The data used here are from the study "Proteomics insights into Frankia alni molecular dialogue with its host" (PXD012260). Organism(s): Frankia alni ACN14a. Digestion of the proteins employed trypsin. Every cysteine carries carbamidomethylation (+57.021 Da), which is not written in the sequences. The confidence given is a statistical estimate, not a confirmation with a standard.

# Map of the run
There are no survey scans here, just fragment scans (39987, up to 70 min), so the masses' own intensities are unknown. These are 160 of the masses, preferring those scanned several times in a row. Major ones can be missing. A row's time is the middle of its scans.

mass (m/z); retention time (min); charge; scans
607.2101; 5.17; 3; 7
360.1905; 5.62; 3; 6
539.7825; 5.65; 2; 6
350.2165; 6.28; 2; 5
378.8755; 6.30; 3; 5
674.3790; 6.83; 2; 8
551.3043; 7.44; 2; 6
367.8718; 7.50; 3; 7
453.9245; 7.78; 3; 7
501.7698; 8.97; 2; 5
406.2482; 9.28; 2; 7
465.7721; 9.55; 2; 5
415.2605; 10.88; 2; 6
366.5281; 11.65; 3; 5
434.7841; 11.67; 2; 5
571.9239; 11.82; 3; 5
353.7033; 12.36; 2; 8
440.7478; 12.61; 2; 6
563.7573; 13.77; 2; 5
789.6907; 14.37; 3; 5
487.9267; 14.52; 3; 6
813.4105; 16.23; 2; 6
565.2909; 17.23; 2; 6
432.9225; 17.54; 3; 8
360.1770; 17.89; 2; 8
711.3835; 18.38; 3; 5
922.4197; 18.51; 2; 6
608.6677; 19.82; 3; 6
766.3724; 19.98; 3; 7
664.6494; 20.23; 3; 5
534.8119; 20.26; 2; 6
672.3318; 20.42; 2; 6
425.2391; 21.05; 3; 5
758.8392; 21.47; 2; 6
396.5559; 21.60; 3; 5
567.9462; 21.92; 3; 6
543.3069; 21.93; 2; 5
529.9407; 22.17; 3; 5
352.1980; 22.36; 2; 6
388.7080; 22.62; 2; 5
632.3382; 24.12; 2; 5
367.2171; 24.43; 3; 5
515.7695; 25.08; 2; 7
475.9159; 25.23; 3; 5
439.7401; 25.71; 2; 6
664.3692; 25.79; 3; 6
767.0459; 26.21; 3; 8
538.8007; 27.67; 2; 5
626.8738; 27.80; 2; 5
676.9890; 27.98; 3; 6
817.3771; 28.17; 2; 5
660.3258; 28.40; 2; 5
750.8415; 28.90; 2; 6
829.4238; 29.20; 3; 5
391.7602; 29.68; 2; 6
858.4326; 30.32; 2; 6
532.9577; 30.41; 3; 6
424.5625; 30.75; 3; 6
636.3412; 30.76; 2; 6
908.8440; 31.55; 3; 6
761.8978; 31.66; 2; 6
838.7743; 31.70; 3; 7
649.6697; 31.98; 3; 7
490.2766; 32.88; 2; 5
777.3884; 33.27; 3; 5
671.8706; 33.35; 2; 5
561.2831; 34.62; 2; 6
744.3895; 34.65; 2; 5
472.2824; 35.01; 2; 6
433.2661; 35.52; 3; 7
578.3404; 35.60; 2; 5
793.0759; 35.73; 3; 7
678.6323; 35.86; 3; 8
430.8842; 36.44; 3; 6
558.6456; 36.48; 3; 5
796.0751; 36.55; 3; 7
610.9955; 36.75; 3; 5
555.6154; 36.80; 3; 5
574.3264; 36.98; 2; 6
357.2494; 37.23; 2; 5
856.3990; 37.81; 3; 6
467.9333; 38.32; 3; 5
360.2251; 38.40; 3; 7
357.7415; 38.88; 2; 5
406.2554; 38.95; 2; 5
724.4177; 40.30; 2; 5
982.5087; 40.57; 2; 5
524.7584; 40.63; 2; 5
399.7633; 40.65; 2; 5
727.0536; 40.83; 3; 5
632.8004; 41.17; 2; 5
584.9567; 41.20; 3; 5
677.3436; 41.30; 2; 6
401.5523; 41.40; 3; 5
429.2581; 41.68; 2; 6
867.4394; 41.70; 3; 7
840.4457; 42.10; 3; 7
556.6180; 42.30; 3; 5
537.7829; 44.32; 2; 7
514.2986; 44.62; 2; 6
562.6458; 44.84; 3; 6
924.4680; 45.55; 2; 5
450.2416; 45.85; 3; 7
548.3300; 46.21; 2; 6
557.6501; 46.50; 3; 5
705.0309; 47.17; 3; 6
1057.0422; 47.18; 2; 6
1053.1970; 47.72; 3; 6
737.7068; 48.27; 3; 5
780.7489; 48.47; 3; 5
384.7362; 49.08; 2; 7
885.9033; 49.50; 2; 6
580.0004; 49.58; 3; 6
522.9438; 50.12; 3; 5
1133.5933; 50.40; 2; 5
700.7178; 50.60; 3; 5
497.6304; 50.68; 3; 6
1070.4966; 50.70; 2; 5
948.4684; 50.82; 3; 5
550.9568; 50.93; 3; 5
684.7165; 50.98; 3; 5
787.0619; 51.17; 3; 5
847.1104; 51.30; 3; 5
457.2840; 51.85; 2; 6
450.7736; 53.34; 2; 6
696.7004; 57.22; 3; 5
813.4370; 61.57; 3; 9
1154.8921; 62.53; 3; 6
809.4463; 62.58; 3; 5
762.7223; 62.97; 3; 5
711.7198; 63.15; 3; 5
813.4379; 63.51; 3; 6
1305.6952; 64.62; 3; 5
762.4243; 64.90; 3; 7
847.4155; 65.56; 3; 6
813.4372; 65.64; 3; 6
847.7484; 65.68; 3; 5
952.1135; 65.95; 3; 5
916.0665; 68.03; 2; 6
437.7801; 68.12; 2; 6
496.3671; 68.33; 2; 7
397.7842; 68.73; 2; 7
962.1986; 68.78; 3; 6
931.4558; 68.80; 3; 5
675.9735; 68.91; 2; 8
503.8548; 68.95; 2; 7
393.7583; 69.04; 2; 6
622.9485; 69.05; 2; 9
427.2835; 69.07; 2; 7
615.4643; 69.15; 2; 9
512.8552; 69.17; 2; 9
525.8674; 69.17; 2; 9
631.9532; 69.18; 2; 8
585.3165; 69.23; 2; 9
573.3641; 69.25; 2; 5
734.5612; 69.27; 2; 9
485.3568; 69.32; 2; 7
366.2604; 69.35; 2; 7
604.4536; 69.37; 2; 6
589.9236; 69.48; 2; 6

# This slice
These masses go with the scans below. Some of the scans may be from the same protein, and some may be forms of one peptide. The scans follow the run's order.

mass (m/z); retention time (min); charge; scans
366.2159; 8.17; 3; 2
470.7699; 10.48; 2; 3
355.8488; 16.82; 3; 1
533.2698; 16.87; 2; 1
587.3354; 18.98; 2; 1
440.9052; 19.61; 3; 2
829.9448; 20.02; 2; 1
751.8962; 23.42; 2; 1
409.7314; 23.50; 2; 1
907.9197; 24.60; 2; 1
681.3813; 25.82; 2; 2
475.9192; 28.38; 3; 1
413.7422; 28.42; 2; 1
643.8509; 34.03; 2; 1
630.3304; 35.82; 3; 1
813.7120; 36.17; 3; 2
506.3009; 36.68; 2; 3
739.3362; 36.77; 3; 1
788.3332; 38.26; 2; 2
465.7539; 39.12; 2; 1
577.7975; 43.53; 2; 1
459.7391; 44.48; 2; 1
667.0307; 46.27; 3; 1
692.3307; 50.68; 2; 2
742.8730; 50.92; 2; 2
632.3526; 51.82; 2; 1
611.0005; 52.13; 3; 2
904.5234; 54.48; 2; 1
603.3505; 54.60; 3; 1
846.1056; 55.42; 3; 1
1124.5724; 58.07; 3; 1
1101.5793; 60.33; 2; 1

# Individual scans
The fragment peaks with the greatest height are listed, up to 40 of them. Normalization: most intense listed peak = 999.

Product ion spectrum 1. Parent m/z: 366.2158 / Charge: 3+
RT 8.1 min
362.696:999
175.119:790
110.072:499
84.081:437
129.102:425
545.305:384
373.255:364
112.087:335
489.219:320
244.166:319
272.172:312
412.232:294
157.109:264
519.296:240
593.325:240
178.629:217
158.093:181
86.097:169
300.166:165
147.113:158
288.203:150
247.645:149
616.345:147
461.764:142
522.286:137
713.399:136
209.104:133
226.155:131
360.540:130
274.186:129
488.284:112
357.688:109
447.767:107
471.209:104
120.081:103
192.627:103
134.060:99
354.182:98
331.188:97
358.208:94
Fragment annotation: 112.087: immonium R-NH3 | 157.109: b2++ | 158.093: y1-NH3 | 175.119: y1 | 192.627: b3++ | 274.186: y2 | 300.166: y6-NH3++ | 354.182: b7-NH3++ | 360.540: precursor-NH3+++ | 362.696: b7++ | 373.255: y3 | 412.232: b8++ | 461.764: b9++ | 488.284: y4 | 545.305: y5 | 616.345: y6 | 713.399: y7
Match: RRAPAGDVVR
How sure: 0.99
Could also be: none close
From: CHAD domain-containing protein (FRAAL0601, Q0RT28)

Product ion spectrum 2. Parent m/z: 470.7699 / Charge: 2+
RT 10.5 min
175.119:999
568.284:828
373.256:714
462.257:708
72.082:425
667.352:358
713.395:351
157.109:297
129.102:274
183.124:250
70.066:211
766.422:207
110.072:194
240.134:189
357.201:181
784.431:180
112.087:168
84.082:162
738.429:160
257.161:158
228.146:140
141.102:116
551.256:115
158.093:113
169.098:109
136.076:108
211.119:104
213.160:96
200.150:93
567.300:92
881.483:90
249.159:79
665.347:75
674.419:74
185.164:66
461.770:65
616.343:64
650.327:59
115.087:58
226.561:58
Against scan 1, this peptide measures about 156.10 Da lighter. Recurring here: scan 1's y1, y3, y6 and y7.
Fragment annotation: 70.066: immonium P | 72.082: immonium V | 112.087: immonium R-NH3 | 141.102: internal AP-CO | 157.109: y1-H2O | 158.093: y1-NH3 | 169.098: internal AP | 175.119: y1 | 200.150: a2 | 211.119: b2-NH3 | 228.146: b2 | 240.134: internal APA | 257.161: y2-NH3 | 357.201: y7++ | 373.256: y3 | 461.770: precursor-H2O++ | 462.257: precursor-NH3++ | 551.256: b6-NH3 | 568.284: b6 | 616.343: y6 | 650.327: b7-NH3 | 667.352: b7 | 713.395: y7 | 738.429: a8 | 766.422: b8 | 784.431: y8
Match: RAPAGDVVR
How sure: 0.99
Could also be: none close
From: CHAD domain-containing protein (FRAAL0601, Q0RT28)

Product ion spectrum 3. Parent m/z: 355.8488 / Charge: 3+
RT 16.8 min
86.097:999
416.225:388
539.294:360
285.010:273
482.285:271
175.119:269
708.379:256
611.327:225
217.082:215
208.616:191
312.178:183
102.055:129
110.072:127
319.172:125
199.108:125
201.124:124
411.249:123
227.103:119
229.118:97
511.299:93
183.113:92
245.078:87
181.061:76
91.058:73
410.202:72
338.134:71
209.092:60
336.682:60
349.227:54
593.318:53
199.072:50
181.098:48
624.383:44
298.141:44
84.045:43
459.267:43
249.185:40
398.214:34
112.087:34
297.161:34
Fragment annotation: 84.045: immonium E-H2O | 86.097: immonium L/I | 102.055: immonium E | 110.072: immonium H | 112.087: immonium R-NH3 | 175.119: y1 | 199.108: internal EP-CO | 201.124: a2 | 209.092: internal EP-H2O | 217.082: internal DE-CO | 227.103: internal EP | 229.118: b2 | 245.078: internal DE | 297.161: y5-H2O++ | 298.141: internal PEA | 312.178: y2 | 411.249: y3 | 482.285: y4 | 593.318: y5-H2O | 611.327: y5 | 708.379: y6
Match: LDEPEAVHR
How sure: 0.99
Could also be: none close
From: CHAD domain-containing protein (FRAAL0601, Q0RT28)

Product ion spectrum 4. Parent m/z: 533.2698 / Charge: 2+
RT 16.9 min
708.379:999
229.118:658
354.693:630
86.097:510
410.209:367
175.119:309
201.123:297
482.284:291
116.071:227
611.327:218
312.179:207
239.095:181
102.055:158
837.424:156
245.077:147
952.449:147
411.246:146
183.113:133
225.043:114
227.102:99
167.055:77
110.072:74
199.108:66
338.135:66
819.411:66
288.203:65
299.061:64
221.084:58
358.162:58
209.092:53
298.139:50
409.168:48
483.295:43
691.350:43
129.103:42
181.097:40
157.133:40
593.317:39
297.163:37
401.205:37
The same neutral mass as scan 3, at another charge and at about the same time. Shared peaks include scan 3's b2, y1, y2, y3, y4, y5 and y6.
Fragment annotation: 86.097: immonium L/I | 102.055: immonium E | 110.072: immonium H | 175.119: y1 | 199.108: internal EP-CO | 201.123: a2 | 209.092: internal EP-H2O | 227.102: internal EP | 229.118: b2 | 245.077: internal DE | 297.163: y5-H2O++ | 298.139: internal PEA | 312.179: y2 | 354.693: y6++ | 358.162: b3 | 410.209: y7-H2O++ | 411.246: y3 | 482.284: y4 | 593.317: y5-H2O | 611.327: y5 | 691.350: y6-NH3 | 708.379: y6 | 819.411: y7-H2O | 837.424: y7 | 952.449: y8
Match: LDEPEAVHR
How sure: 0.99
Could also be: none close
From: CHAD domain-containing protein (FRAAL0601, Q0RT28)

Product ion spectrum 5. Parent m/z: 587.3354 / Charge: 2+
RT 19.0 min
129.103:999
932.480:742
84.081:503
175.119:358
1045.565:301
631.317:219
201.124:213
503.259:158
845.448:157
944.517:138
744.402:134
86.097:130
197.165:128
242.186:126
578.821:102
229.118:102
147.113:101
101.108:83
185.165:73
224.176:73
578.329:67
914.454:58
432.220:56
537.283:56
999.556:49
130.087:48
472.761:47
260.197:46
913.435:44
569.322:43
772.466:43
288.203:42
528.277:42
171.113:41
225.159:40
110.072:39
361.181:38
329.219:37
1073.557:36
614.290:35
Fragment annotation: 84.081: immonium K-NH3 | 86.097: immonium L/I | 101.108: a1 | 175.119: y1 | 201.124: internal LS | 224.176: b2-H2O | 225.159: b2-NH3 | 242.186: b2 | 329.219: b3 | 361.181: y3 | 432.220: y4 | 503.259: y5 | 578.329: precursor-H2O++ | 578.821: precursor-NH3++ | 614.290: y6-NH3 | 631.317: y6 | 744.402: y7 | 845.448: y8 | 932.480: y9 | 999.556: b10 | 1045.565: y10
Match: KLSTLQAAADR
How sure: 0.99
Could also be: none close
From: Transaminase (FRAAL6066, Q0RCY4)
Probable second peptide in the scan: VEGDLNREIK/2 at m/z 586.82, with 147.113: y1 | 229.118: b2 | 260.197: y2 | 772.466: y6 | 913.435: b8 | 944.517: y8 | 1073.557: y9

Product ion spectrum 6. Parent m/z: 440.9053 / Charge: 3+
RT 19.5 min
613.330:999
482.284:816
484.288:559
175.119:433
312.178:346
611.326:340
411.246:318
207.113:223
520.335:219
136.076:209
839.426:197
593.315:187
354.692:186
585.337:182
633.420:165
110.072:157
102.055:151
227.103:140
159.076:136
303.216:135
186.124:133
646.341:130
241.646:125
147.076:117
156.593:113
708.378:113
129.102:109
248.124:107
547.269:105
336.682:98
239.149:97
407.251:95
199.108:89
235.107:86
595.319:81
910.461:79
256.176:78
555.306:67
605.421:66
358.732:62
Against scan 4, this peptide measures about 255.17 Da heavier. Recurring here: scan 4's y1, y2, y3, y4, y5, y6 and y6++. Shifted by that mass: scan 4's b2 to 484.288 (b4 here), b3 to 613.330 (b5 here).
Fragment annotation: 102.055: immonium E | 110.072: immonium H | 156.593: y2++ | 175.119: y1 | 199.108: internal EP-CO | 227.103: internal EP | 239.149: b2-NH3 | 241.646: y4++ | 256.176: b2 | 312.178: y2 | 354.692: y6++ | 411.246: y3 | 482.284: y4 | 484.288: b4 | 585.337: a5 | 593.315: y5-H2O | 595.319: b5-H2O | 611.326: y5 | 613.330: b5 | 708.378: y6 | 839.426: b7 | 910.461: b8
Match: VRLDEPEAVHR
How sure: 0.99
Could also be: none close
From: CHAD domain-containing protein (FRAAL0601, Q0RT28)

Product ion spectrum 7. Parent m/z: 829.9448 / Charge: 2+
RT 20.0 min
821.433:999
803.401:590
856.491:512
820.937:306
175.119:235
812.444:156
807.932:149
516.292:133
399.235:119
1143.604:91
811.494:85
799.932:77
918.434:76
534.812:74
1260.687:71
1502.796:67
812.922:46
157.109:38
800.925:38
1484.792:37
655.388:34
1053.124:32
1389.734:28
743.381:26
Fragment annotation: 157.109: y1-H2O | 175.119: y1 | 399.235: b3 | 516.292: y5 | 743.381: y14-NH3++ | 803.401: y8 | 820.937: precursor-H2O++ | 821.433: precursor-NH3++ | 856.491: b7 | 918.434: y9 | 1143.604: b10 | 1484.792: b14 | 1502.796: y14
Match: RIETLKDGTEAVGNR
How sure: 0.90
Could also be: none close
From: Protein RecA (recA, Q0RDW5)

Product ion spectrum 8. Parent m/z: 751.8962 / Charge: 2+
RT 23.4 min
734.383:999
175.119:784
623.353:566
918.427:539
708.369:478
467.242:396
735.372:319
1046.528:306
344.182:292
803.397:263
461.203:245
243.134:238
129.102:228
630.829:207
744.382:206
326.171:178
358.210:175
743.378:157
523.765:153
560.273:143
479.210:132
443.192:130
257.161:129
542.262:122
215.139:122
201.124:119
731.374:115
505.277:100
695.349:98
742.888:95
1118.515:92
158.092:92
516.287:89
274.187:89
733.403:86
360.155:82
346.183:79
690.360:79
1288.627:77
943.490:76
Relative to scan 7, the neutral mass is about 156.10 Da lighter. Recurring here: scan 7's y1, y5, y8 and y9. Moved by the same mass: that scan's b3 to 243.134 (b2 here).
Fragment annotation: 158.092: y1-NH3 | 175.119: y1 | 215.139: a2 | 243.134: b2 | 326.171: b3-H2O | 344.182: b3 | 346.183: y3 | 516.287: y5 | 523.765: y10++ | 630.829: y12++ | 695.349: y13++ | 742.888: precursor-H2O++ | 743.378: precursor-NH3++ | 803.397: y8 | 918.427: y9 | 1046.528: y10
Match: IETLKDGTEAVGNR
How sure: 0.99
Could also be: none close
From: Protein RecA (recA, Q0RDW5)

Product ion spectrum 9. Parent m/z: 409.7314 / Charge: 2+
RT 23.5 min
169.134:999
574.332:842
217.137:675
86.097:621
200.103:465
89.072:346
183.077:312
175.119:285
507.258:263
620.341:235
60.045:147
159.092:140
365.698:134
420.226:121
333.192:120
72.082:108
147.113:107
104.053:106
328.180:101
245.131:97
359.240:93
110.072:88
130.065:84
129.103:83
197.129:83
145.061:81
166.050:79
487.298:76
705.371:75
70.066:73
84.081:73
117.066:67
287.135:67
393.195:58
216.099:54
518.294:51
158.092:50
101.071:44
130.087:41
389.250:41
Fragment annotation: 60.045: immonium S | 86.097: immonium L/I | 101.071: immonium Q | 104.053: immonium M | 158.092: y1-NH3 | 175.119: y1 | 217.137: a2 | 245.131: b2 | 287.135: internal SQA | 359.240: y3 | 487.298: y4 | 574.332: y5 | 705.371: y6
Match: LMSQALR
How sure: 0.99
Could also be: none close
From: Protein RecA (recA, Q0RDW5)

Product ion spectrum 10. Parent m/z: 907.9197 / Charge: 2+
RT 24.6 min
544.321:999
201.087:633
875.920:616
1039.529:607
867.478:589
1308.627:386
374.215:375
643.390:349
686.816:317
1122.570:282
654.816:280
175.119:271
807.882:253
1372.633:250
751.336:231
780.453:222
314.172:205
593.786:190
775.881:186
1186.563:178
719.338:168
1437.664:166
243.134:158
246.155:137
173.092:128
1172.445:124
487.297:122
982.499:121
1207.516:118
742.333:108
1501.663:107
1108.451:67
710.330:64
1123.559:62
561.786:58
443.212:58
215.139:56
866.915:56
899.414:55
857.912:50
Fragment annotation: 173.092: a2 | 175.119: y1 | 201.087: b2 | 215.139: internal EI-CO | 243.134: internal EI | 246.155: y2 | 314.172: b3 | 374.215: y3 | 443.212: b4 | 487.297: y4 | 544.321: y5 | 561.786: y11-CH4SO++ | 593.786: y11++ | 643.390: y6 | 654.816: y13-CH4SO++ | 686.816: y13++ | 719.338: y14-CH4SO++ | 742.333: y14-H2O++ | 751.336: y14++ | 775.881: y15-CH4SO++ | 780.453: y7 | 807.882: y15++ | 867.478: y8 | 875.920: precursor-CH4SO++ | 899.414: precursor-NH3++ | 982.499: y9 | 1039.529: y10 | 1108.451: b11-CH4SO | 1122.570: y11-CH4SO | 1172.445: b11 | 1186.563: y11 | 1207.516: b12-CH4SO | 1308.627: y13-CH4SO | 1372.633: y13 | 1437.664: y14-CH4SO | 1501.663: y14
Match: AEIEGEM[+15.9949]GDSHVGLQAR
How sure: 0.99
Could also be: none close
From: Protein RecA (recA, Q0RDW5)

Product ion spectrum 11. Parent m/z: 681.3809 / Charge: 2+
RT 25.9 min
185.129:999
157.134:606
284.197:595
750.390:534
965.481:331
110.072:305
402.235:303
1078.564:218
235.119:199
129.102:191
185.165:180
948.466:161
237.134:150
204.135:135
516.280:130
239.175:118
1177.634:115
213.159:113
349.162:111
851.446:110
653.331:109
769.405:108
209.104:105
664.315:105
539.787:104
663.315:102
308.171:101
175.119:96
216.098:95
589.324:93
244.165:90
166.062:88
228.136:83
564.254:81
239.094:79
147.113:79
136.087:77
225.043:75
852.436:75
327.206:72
Fragment annotation: 110.072: immonium H | 129.102: y1-H2O | 147.113: y1 | 157.134: a2 | 185.129: b2 | 185.165: internal IV-CO | 204.135: y2 | 213.159: internal IV | 216.098: internal NT | 228.136: internal LN | 235.119: internal PH | 284.197: b3 | 349.162: internal PHN | 402.235: y4 | 516.280: y5 | 539.787: y10++ | 589.324: y11++ | 750.390: y7 | 851.446: y8 | 965.481: y9 | 1078.564: y10 | 1177.634: y11
Match: AIVLNTPHNPTGK
How sure: 0.99
Could also be: none close
From: Transaminase (FRAAL6066, Q0RCY4)

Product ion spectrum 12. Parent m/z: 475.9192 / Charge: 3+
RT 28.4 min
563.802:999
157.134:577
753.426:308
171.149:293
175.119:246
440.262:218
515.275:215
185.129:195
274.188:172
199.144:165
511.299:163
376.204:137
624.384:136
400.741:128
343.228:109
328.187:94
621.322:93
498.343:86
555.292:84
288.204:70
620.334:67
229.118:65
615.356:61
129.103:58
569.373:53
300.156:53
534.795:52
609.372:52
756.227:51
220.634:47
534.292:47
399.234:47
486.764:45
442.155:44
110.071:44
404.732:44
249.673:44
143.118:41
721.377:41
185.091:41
Fragment annotation: 157.134: a2 | 175.119: y1 | 185.129: b2 | 229.118: internal ID | 300.156: b3 | 343.228: y6++ | 376.204: y11+++ | 400.741: y7++ | 442.155: internal PGGDD | 486.764: y9++ | 515.275: y10++ | 555.292: y11-NH3++ | 563.802: y11++ | 621.322: y12++
Match: AIDPGGDDVALARR
How sure: 0.99
Could also be: none close
From: Transaminase (FRAAL6066, Q0RCY4)
Probable second peptide in the scan: VVEIAPAPR/2 at m/z 476.28, with 199.144: b2 | 328.187: b3 | 440.262: y4 | 511.299: y5 | 624.384: y6 | 753.426: y7

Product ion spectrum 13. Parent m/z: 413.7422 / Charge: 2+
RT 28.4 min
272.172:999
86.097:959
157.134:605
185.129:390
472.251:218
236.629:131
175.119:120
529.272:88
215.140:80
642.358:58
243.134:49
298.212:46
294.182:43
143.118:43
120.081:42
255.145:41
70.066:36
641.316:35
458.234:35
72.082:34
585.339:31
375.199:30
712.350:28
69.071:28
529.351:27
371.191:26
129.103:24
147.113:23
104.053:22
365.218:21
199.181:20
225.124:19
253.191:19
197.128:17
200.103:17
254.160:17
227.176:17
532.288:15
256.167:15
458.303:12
Fragment annotation: 70.066: immonium P | 86.097: immonium L/I | 157.134: a2 | 175.119: y1 | 185.129: b2 | 199.181: internal LL-CO | 227.176: internal LL | 254.160: y2-H2O | 255.145: y2-NH3 | 256.167: internal LAA | 272.172: y2 | 298.212: b3 | 371.191: internal LAAD | 458.234: y4 | 529.272: y5 | 642.358: y6
Match: ALLAADPR
How sure: 0.99
Could also be: none close
From: CHAD domain-containing protein (FRAAL0601, Q0RT28)

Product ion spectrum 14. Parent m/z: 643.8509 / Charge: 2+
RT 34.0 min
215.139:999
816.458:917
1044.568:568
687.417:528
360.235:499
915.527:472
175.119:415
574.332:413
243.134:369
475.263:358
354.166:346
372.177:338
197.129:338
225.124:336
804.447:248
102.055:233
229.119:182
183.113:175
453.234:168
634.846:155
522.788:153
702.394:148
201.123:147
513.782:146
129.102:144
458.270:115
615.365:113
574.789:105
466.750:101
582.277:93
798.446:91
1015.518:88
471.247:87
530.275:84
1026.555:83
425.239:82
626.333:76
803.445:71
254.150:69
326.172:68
Fragment annotation: 102.055: a1 | 175.119: y1 | 201.123: internal EV-CO | 215.139: a2 | 225.124: b2-H2O | 229.119: internal EV | 243.134: b2 | 354.166: b3-H2O | 360.235: y3 | 372.177: b3 | 453.234: b4-H2O | 458.270: y8++ | 471.247: b4 | 475.263: y4 | 513.782: y9-H2O++ | 522.788: y9++ | 574.332: y5 | 582.277: b5-H2O | 634.846: precursor-H2O++ | 687.417: y6 | 798.446: y7-H2O | 816.458: y7 | 915.527: y8 | 1026.555: y9-H2O | 1044.568: y9
Match: EIEVELVDGKR
How sure: 0.99
Could also be: none close
From: CHAD domain-containing protein (FRAAL0601, Q0RT28)

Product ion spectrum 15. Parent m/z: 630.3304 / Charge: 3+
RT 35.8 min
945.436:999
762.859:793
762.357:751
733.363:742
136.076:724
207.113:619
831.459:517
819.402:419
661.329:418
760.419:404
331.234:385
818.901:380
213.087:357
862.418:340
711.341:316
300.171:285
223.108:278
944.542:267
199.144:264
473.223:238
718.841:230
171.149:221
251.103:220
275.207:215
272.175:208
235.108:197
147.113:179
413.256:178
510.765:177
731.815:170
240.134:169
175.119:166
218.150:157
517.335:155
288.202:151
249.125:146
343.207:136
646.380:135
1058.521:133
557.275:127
Fragment annotation: 147.113: y1 | 207.113: a2 | 235.108: b2 | 275.207: y2 | 473.223: b8++ | 517.335: y4 | 646.380: y5 | 733.363: b6 | 760.419: y6 | 831.459: y7 | 944.542: y8 | 945.436: b8 | 1058.521: b9
Match: SFLRDNPDLANEIEKK
How sure: 0.99
Could also be: none close
From: Protein RecA (recA, Q0RDW5)

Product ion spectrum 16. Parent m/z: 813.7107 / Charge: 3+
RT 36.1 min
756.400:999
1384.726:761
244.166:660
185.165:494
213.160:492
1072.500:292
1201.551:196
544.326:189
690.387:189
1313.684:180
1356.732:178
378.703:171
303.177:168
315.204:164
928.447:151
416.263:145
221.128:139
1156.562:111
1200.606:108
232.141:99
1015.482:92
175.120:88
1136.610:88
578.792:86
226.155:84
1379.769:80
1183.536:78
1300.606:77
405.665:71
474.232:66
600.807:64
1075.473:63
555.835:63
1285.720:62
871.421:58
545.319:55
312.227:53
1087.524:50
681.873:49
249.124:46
Fragment annotation: no ion series assigned
Match: not identified
A peptide near this m/z would explain some peaks: TFPGDRPTNTLLAPK/2 at m/z 814.44, with 244.166: y2 | 249.124: b2 | 315.204: y3 | 1087.524: b10 | 1200.606: b11 | 1313.684: b12 | 1379.769: y13 | 1384.726: b13

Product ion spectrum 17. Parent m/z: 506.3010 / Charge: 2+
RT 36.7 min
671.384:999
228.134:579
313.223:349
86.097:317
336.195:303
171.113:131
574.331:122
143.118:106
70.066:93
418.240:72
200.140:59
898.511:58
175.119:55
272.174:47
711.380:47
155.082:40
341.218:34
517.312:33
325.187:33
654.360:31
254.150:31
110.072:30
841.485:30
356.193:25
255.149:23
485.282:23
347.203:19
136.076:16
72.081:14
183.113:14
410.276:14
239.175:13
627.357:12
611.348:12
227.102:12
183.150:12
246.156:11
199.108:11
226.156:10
Fragment annotation: 70.066: immonium P | 72.081: immonium V | 86.097: immonium L/I | 143.118: a2 | 155.082: internal PG | 171.113: b2 | 175.119: y1 | 200.140: a3 | 228.134: b3 | 246.156: y2 | 254.150: internal PGV | 313.223: a4 | 325.187: internal GGLP | 336.195: y7++ | 341.218: b4 | 347.203: y3 | 418.240: y4 | 517.312: y5 | 574.331: y6 | 654.360: y7-NH3 | 671.384: y7 | 841.485: y9 | 898.511: y10
Match: LGGLPGVATAR
How sure: 0.99
Could also be: none close
From: CHAD domain-containing protein (FRAAL0601, Q0RT28)

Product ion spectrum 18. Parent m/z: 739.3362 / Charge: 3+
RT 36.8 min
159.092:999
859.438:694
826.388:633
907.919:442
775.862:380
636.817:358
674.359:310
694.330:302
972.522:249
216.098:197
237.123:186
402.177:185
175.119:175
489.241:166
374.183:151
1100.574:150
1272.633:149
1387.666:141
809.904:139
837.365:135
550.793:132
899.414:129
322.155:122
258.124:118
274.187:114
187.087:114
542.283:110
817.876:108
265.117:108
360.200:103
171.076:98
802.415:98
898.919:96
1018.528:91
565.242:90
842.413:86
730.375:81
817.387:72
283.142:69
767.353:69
Fragment annotation: 159.092: immonium W | 175.119: y1 | 216.098: b3 | 237.123: internal YT-CO | 258.124: internal AW | 265.117: internal YT | 360.200: y3 | 374.183: a4 | 402.177: b4 | 489.241: y4 | 542.283: y10-NH3++ | 550.793: y10++ | 565.242: b5 | 636.817: y12++ | 674.359: y6 | 694.330: y13++ | 767.353: y14-NH3++ | 775.862: y14++ | 802.415: y7 | 817.387: y15-H2O++ | 817.876: y15-NH3++ | 826.388: y15++ | 842.413: y8-NH3 | 859.438: y8 | 898.919: y16-H2O++ | 899.414: y16-NH3++ | 907.919: y16++ | 972.522: y9 | 1100.574: y10 | 1272.633: y12 | 1387.666: y13
Match: SGAWYTYDGDQLGQGKENAR
How sure: 0.99
Could also be: none close
From: Protein RecA (recA, Q0RDW5)

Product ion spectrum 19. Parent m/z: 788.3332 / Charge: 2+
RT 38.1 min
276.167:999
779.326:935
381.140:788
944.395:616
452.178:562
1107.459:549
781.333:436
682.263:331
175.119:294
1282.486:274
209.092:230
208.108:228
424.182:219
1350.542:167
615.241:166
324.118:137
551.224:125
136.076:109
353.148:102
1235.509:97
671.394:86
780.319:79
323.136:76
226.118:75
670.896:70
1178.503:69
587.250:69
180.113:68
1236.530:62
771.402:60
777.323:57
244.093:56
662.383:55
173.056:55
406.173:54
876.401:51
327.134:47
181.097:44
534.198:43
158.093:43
Fragment annotation: 136.076: immonium Y | 158.093: y1-NH3 | 173.056: internal DG | 175.119: y1 | 208.108: b2-H2O | 209.092: b2-NH3 | 226.118: b2 | 244.093: internal DGA | 276.167: y2 | 323.136: b3-H2O | 324.118: b3-NH3 | 327.134: internal YY | 381.140: b4-NH3 | 452.178: b5-NH3 | 534.198: y4-NH3 | 551.224: y4 | 615.241: b6-NH3 | 682.263: y5 | 777.323: b7-H2O | 779.326: precursor-H2O++ | 781.333: y6 | 944.395: y7 | 1107.459: y8 | 1178.503: y9 | 1235.509: y10 | 1282.486: b11-H2O | 1350.542: y11
Match: QPDGAYYVMCDTR
How sure: 0.99
Could also be: none close
From: Transaminase (FRAAL6066, Q0RCY4)

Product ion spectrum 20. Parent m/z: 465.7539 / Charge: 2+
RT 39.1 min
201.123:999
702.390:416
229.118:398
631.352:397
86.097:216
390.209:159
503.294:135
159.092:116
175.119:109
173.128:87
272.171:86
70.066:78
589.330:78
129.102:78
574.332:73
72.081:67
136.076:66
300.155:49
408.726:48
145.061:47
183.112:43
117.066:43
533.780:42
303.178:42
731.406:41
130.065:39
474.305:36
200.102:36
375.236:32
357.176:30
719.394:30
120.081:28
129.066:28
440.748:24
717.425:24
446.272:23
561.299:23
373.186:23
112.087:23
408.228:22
Fragment annotation: 86.097: immonium L/I | 112.087: immonium R-NH3 | 117.066: internal SG-CO | 129.066: internal AG | 145.061: internal SG | 175.119: y1 | 200.102: internal AGA | 201.123: a2 | 229.118: b2 | 300.155: b3 | 303.178: y3 | 357.176: b4 | 373.186: y4-NH3 | 390.209: y4 | 503.294: y5 | 574.332: y6 | 631.352: y7 | 702.390: y8
Match: DLAGALSGAR
How sure: 0.99
Could also be: none close
From: CHAD domain-containing protein (FRAAL0601, Q0RT28)

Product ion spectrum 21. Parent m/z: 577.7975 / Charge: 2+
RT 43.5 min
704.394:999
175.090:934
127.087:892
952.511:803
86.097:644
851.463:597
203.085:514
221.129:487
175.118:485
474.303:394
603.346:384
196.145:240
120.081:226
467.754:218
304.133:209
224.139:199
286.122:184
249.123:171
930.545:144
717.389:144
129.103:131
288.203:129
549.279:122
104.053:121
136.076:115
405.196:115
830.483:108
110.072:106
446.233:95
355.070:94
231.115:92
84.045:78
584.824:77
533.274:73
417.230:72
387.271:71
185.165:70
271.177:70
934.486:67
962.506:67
Fragment annotation: 84.045: immonium E-H2O | 86.097: immonium L/I | 104.053: immonium M | 120.081: immonium F | 175.090: a2 | 175.118: y1 | 203.085: b2 | 221.129: internal TF-CO | 249.123: internal TF | 271.177: y2-NH3 | 286.122: b3-H2O | 288.203: y2 | 304.133: b3 | 387.271: y3 | 417.230: y7-H2O++ | 467.754: y8-H2O++ | 474.303: y4 | 533.274: y9-H2O++ | 603.346: y5 | 704.394: y6 | 851.463: y7 | 952.511: y8
Match: AMTFTESVIR
How sure: 0.99
Could also be: none close
From: Transaminase (FRAAL6066, Q0RCY4)

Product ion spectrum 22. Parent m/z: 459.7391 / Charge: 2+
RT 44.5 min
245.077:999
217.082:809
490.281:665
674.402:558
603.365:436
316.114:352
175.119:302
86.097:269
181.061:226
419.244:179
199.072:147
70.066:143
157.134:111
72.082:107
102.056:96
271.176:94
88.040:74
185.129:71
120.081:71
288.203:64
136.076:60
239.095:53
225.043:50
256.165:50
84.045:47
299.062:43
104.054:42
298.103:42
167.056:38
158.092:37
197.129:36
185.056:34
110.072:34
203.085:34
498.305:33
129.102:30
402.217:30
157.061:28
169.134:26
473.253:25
Fragment annotation: 84.045: immonium E-H2O | 86.097: immonium L/I | 88.040: a1 | 102.056: immonium E | 104.054: immonium M | 157.134: internal AL-CO | 158.092: y1-NH3 | 175.119: y1 | 185.129: internal AL | 203.085: internal AM | 217.082: a2 | 245.077: b2 | 256.165: internal ALA | 271.176: y2-NH3 | 288.203: y2 | 298.103: b3-H2O | 316.114: b3 | 402.217: y3-NH3 | 419.244: y3 | 473.253: y4-NH3 | 490.281: y4 | 603.365: y5 | 674.402: y6
Match: DEALAMLR
How sure: 0.99
Could also be: none close
From: CHAD domain-containing protein (FRAAL0601, Q0RT28)

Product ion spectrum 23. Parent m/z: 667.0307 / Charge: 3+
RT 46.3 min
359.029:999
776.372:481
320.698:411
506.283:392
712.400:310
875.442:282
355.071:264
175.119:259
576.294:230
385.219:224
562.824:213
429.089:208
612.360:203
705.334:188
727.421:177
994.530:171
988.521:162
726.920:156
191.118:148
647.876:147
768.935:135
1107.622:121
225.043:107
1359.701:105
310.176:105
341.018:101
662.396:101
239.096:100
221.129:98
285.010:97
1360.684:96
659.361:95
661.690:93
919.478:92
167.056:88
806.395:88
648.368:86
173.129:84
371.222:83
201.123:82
Fragment annotation: 175.119: y1 | 320.698: b5++ | 385.219: b6++ | 506.283: b8++ | 562.824: b9++ | 576.294: y4 | 612.360: b10++ | 647.876: b11++ | 705.334: y5 | 712.400: b12++ | 768.935: b13++ | 776.372: y6 | 875.442: y7 | 988.521: y8 | 994.530: b8-NH3 | 1107.622: b9-NH3 | 1359.701: y11
Match: VLRRDELELVAELCQR
How sure: 0.99
Could also be: none close
From: Transaminase (FRAAL6066, Q0RCY4)

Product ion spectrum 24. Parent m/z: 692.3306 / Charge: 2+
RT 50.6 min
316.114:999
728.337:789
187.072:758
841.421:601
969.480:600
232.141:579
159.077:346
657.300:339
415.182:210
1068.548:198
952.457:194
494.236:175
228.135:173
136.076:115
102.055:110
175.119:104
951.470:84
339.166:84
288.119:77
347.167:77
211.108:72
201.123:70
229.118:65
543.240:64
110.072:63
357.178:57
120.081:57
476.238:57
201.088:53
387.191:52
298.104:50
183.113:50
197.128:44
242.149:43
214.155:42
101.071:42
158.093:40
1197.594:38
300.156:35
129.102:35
Fragment annotation: 101.071: immonium Q | 102.055: immonium E | 120.081: immonium F | 136.076: immonium Y | 158.093: y1-NH3 | 159.077: a2 | 175.119: y1 | 187.072: b2 | 201.088: internal AE | 201.123: internal EV-CO | 211.108: internal EV-H2O | 214.155: internal QI-CO | 228.135: internal VQ | 229.118: internal EV | 232.141: y2 | 242.149: internal QI | 288.119: a3 | 298.104: b3-H2O | 300.156: internal AEV | 316.114: b3 | 339.166: internal EVQ-H2O | 347.167: y3 | 357.178: internal EVQ | 387.191: a4 | 415.182: b4 | 476.238: y8-H2O++ | 494.236: y4 | 543.240: b5 | 657.300: y5 | 728.337: y6 | 841.421: y7 | 951.470: y8-H2O | 952.457: y8-NH3 | 969.480: y8 | 1068.548: y9 | 1197.594: y10
Match: DAEVQIAYFDGR
How sure: 0.99
Could also be: none close
From: CHAD domain-containing protein (FRAAL0601, Q0RT28)

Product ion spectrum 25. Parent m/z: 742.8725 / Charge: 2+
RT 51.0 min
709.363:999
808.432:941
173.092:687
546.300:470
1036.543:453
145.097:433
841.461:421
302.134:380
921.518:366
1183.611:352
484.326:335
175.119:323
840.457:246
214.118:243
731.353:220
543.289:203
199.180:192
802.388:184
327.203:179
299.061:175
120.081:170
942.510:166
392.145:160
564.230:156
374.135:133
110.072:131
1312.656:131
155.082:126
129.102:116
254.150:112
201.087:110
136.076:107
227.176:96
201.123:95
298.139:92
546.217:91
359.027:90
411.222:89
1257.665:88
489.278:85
Fragment annotation: 120.081: immonium F | 136.076: immonium Y | 145.097: a2 | 155.082: b2-H2O | 173.092: b2 | 175.119: y1 | 201.087: internal AE | 201.123: internal IS | 302.134: b3 | 374.135: internal EFD-H2O | 392.145: internal EFD | 489.278: y5 | 546.217: b5-H2O | 546.300: y6 | 564.230: b5 | 709.363: y7 | 808.432: y8 | 921.518: y9 | 1036.543: y10 | 1183.611: y11 | 1312.656: y12
Match: TAEFDIVYGGGISR
How sure: 0.99
Could also be: none close
From: Protein RecA (recA, Q0RDW5)

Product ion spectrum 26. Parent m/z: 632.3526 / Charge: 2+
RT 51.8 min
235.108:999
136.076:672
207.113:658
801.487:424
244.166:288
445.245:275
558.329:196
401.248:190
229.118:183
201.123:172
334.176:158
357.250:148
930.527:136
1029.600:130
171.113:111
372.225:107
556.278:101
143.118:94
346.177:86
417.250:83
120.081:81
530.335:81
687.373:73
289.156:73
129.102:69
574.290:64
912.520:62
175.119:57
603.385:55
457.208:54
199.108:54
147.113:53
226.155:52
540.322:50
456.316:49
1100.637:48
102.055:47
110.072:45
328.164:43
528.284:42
Fragment annotation: 102.055: immonium E | 120.081: immonium F | 129.102: y1-H2O | 136.076: immonium Y | 143.118: internal AV-CO | 147.113: y1 | 171.113: internal AV | 199.108: internal PT | 201.123: internal VE-CO | 207.113: a2 | 226.155: y2-H2O | 229.118: internal VE | 235.108: b2 | 244.166: y2 | 328.164: internal PTF-H2O | 334.176: b3 | 346.177: internal PTF | 357.250: y3 | 401.248: y7++ | 445.245: internal PTFV | 456.316: y4 | 558.329: internal PTFVL | 603.385: y5 | 801.487: y7 | 912.520: y8-H2O | 930.527: y8 | 1029.600: y9 | 1100.637: y10
Match: YAVEPTFVLPK
How sure: 0.99
Could also be: none close
From: CHAD domain-containing protein (FRAAL0601, Q0RT28)

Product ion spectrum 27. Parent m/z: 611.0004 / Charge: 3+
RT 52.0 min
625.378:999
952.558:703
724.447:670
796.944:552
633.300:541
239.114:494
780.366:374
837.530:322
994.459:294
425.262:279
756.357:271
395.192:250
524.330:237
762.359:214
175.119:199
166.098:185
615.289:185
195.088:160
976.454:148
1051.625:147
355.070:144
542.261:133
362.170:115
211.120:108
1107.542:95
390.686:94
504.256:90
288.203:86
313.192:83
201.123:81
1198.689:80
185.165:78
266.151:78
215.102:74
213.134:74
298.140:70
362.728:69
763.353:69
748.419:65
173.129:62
Fragment annotation: 173.129: internal VT-CO | 175.119: y1 | 201.123: internal VT | 211.120: a2 | 213.134: y3++ | 215.102: internal VD | 239.114: b2 | 266.151: internal PPA | 288.203: y2 | 298.140: internal PAE | 313.192: y5++ | 362.170: internal FVD | 362.728: y6++ | 390.686: b7++ | 395.192: internal PPAE | 425.262: y3 | 504.256: b5 | 524.330: y4 | 542.261: internal PPAEF | 615.289: b6-H2O | 625.378: y5 | 633.300: b6 | 724.447: y6 | 748.419: y13++ | 762.359: b7-H2O | 780.366: b7 | 796.944: y14++ | 837.530: y7 | 952.558: y8 | 976.454: b9-H2O | 994.459: b9 | 1051.625: y9 | 1107.542: b10 | 1198.689: y10
Match: HTPPAEFVDLVTVHLR
How sure: 0.99
Could also be: none close
From: CHAD domain-containing protein (FRAAL0601, Q0RT28)

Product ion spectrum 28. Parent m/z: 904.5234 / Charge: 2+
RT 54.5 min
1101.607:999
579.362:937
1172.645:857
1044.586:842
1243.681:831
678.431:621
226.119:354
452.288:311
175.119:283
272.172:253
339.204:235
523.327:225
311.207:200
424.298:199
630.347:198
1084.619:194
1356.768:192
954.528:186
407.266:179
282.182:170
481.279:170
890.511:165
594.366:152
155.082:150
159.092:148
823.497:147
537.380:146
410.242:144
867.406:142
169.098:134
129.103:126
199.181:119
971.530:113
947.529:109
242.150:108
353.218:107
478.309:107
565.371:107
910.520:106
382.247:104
Fragment annotation: 155.082: internal GP | 169.098: internal PA | 175.119: y1 | 199.181: a2 | 226.119: internal GPA | 272.172: y2 | 282.182: internal PAL | 339.204: internal LGPA | 353.218: internal PALA | 407.266: internal VPPL | 452.288: b5 | 481.279: internal PALAAG | 537.380: a6 | 565.371: b6 | 579.362: y5 | 678.431: y6 | 890.511: y8 | 947.529: y9 | 1044.586: y10 | 1101.607: y11 | 1172.645: y12 | 1243.681: y13 | 1356.768: y14
Match: LLGPALAAGPGPDVPPLPR
How sure: 0.99
Could also be: none close
From: CHAD domain-containing protein (FRAAL0601, Q0RT28)

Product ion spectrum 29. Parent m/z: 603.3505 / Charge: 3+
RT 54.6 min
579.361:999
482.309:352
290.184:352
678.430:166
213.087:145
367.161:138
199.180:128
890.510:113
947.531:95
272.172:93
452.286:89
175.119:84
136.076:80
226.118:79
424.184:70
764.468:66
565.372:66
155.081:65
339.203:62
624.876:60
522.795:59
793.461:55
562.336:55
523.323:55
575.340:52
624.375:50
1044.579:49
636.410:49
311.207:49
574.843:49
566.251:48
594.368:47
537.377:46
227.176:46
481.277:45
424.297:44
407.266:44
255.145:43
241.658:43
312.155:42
Same neutral mass as scan 28, at another charge and at about the same time. The peaks in common include that scan's b6, y1, y2, y5, y6, y8, y9 and y10.
Fragment annotation: 155.081: internal GP | 175.119: y1 | 199.180: a2 | 213.087: internal PD | 226.118: internal GPA | 227.176: b2 | 241.658: y4++ | 255.145: y2-NH3 | 272.172: y2 | 290.184: y5++ | 312.155: internal PDV | 339.203: internal LGPA | 367.161: internal PGPD | 407.266: internal VPPL | 452.286: b5 | 481.277: internal PALAAG | 482.309: y4 | 522.795: y10++ | 537.377: a6 | 562.336: y5-NH3 | 565.372: b6 | 579.361: y5 | 636.410: b7 | 678.430: y6 | 764.468: b9 | 793.461: y7 | 890.510: y8 | 947.531: y9 | 1044.579: y10
Match: LLGPALAAGPGPDVPPLPR
How sure: 0.99
Could also be: none close
From: CHAD domain-containing protein (FRAAL0601, Q0RT28)

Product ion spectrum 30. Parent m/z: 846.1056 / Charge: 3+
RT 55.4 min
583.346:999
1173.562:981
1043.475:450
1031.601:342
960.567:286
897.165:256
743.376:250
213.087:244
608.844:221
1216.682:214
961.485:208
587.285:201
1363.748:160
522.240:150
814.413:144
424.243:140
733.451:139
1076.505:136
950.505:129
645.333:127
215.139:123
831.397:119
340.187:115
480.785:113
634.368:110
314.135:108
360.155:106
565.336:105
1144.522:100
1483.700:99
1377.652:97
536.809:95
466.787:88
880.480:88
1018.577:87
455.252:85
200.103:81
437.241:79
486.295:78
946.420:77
Fragment annotation: 200.103: internal AQ | 213.087: internal PD | 340.187: internal PEL | 360.155: internal FPD | 424.243: b9++ | 437.241: internal PPEL | 480.785: b10++ | 486.295: y4 | 565.336: y5-H2O | 583.346: y5 | 587.285: y10++ | 608.844: b13++ | 634.368: b7 | 743.376: y6 | 814.413: y7 | 960.567: b10 | 961.485: y8 | 1031.601: b11 | 1076.505: y9 | 1173.562: y10 | 1216.682: b13 | 1363.748: b14 | 1377.652: y12
Match: LALAHGAVNLAQGFPDFACPPELK
How sure: 0.99
Could also be: none close
From: Transaminase (FRAAL6066, Q0RCY4)

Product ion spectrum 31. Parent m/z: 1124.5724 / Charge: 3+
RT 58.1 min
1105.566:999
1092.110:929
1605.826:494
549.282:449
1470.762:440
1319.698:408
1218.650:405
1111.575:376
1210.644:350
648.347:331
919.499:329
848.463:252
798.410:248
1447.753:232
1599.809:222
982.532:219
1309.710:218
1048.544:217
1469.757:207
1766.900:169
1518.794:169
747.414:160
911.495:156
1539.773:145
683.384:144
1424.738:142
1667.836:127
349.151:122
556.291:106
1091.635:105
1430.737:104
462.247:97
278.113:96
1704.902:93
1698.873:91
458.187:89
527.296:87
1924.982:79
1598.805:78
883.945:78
Fragment annotation: 458.187: internal VDDQ | 462.247: y3 | 527.296: b5 | 549.282: y4 | 556.291: b11++ | 648.347: y5 | 683.384: b7 | 747.414: y6 | 798.410: b8 | 848.463: y7 | 883.945: b17++ | 911.495: b9 | 919.499: y8 | 982.532: b10 | 1048.544: y9 | 1105.566: y10 | 1111.575: b11 | 1210.644: b12 | 1218.650: y11 | 1309.710: b13 | 1319.698: y12 | 1424.738: b14 | 1430.737: y13-NH3 | 1447.753: y13 | 1518.794: y14 | 1539.773: b15 | 1605.826: y15 | 1667.836: b16 | 1704.902: y16 | 1766.900: b17
Match: LRDAAGVDLAEVVDDQVSAQTLGEATVVSTWR
How sure: 0.99
Could also be: none close
From: CHAD domain-containing protein (FRAAL0601, Q0RT28)

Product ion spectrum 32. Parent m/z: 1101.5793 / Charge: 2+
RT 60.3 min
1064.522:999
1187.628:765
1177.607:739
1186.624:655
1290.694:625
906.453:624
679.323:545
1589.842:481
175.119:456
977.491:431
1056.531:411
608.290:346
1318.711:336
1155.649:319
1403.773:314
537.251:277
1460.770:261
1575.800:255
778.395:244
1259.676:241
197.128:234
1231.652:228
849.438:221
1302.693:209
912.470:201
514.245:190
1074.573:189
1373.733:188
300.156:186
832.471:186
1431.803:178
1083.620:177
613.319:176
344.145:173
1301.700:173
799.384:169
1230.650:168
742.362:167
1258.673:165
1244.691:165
Fragment annotation: 300.156: internal GEL | 344.145: internal LDD | 537.251: y5 | 608.290: y6 | 613.319: b6 | 679.323: y7 | 778.395: y8 | 799.384: b8 | 849.438: y9 | 906.453: y10 | 912.470: b9 | 977.491: y11 | 1064.522: y12 | 1177.607: y13 | 1290.694: y14 | 1403.773: y15 | 1589.842: y17
Match: GLLDDVGELLLSAGAVAATDSSK
How sure: 0.99
Could also be: none close
From: CHAD domain-containing protein (FRAAL0601, Q0RT28)

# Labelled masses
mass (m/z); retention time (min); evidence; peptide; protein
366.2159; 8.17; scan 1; RRAPAGDVVR; CHAD domain-containing protein (Q0RT28)
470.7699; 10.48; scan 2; RAPAGDVVR; CHAD domain-containing protein (Q0RT28)
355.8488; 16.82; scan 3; LDEPEAVHR; CHAD domain-containing protein (Q0RT28)
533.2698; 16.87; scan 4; LDEPEAVHR; CHAD domain-containing protein (Q0RT28)
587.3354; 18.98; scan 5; KLSTLQAAADR; Transaminase (Q0RCY4)
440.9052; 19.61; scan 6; VRLDEPEAVHR; CHAD domain-containing protein (Q0RT28)
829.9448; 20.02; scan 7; RIETLKDGTEAVGNR; recA
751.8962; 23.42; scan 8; IETLKDGTEAVGNR; recA
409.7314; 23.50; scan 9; LMSQALR; recA
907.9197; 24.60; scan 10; AEIEGEM[+15.9949]GDSHVGLQAR; recA
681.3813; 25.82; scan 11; AIVLNTPHNPTGK; Transaminase (Q0RCY4)
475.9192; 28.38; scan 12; AIDPGGDDVALARR; Transaminase (Q0RCY4)
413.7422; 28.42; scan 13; ALLAADPR; CHAD domain-containing protein (Q0RT28)
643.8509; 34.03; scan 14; EIEVELVDGKR; CHAD domain-containing protein (Q0RT28)
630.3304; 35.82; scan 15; SFLRDNPDLANEIEKK; recA
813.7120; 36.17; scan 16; not assigned; -
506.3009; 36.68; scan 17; LGGLPGVATAR; CHAD domain-containing protein (Q0RT28)
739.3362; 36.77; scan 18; SGAWYTYDGDQLGQGKENAR; recA
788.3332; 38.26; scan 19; QPDGAYYVMCDTR; Transaminase (Q0RCY4)
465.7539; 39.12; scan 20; DLAGALSGAR; CHAD domain-containing protein (Q0RT28)
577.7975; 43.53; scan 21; AMTFTESVIR; Transaminase (Q0RCY4)
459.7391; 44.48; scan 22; DEALAMLR; CHAD domain-containing protein (Q0RT28)
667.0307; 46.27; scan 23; VLRRDELELVAELCQR; Transaminase (Q0RCY4)
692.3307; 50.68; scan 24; DAEVQIAYFDGR; CHAD domain-containing protein (Q0RT28)
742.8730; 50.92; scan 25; TAEFDIVYGGGISR; recA
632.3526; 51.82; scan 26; YAVEPTFVLPK; CHAD domain-containing protein (Q0RT28)
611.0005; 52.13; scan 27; HTPPAEFVDLVTVHLR; CHAD domain-containing protein (Q0RT28)
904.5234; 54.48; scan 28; LLGPALAAGPGPDVPPLPR; CHAD domain-containing protein (Q0RT28)
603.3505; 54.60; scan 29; LLGPALAAGPGPDVPPLPR; CHAD domain-containing protein (Q0RT28)
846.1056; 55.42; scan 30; LALAHGAVNLAQGFPDFACPPELK; Transaminase (Q0RCY4)
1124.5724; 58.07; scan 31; LRDAAGVDLAEVVDDQVSAQTLGEATVVSTWR; CHAD domain-containing protein (Q0RT28)
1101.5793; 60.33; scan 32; GLLDDVGELLLSAGAVAATDSSK; CHAD domain-containing protein (Q0RT28)

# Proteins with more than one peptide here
- Scans 1, 2, 3, 4, 6, 13, 14, 17, 20, 22, 24, 26, 27, 28, 29, 31 and 32: 15 peptides of CHAD domain-containing protein (FRAAL0601, Q0RT28). These scans cover residues 12-33, 103-118, 137-202, 206-224, 228-237, 246-264, 297-318 and 348-355 of its 522 residues.
- Scans 5, 11, 12, 19, 21, 23 and 30: 7 peptides of Transaminase (FRAAL6066, Q0RCY4). These scans cover residues 17-26, 31-54, 172-200, 322-348 and 381-391 of its 402 residues.
- Scans 7, 8, 9, 10, 15, 18 and 25: 7 peptides of Protein RecA (recA, Q0RDW5). These scans cover residues 154-177, 228-242, 258-271 and 288-323 of its 346 residues.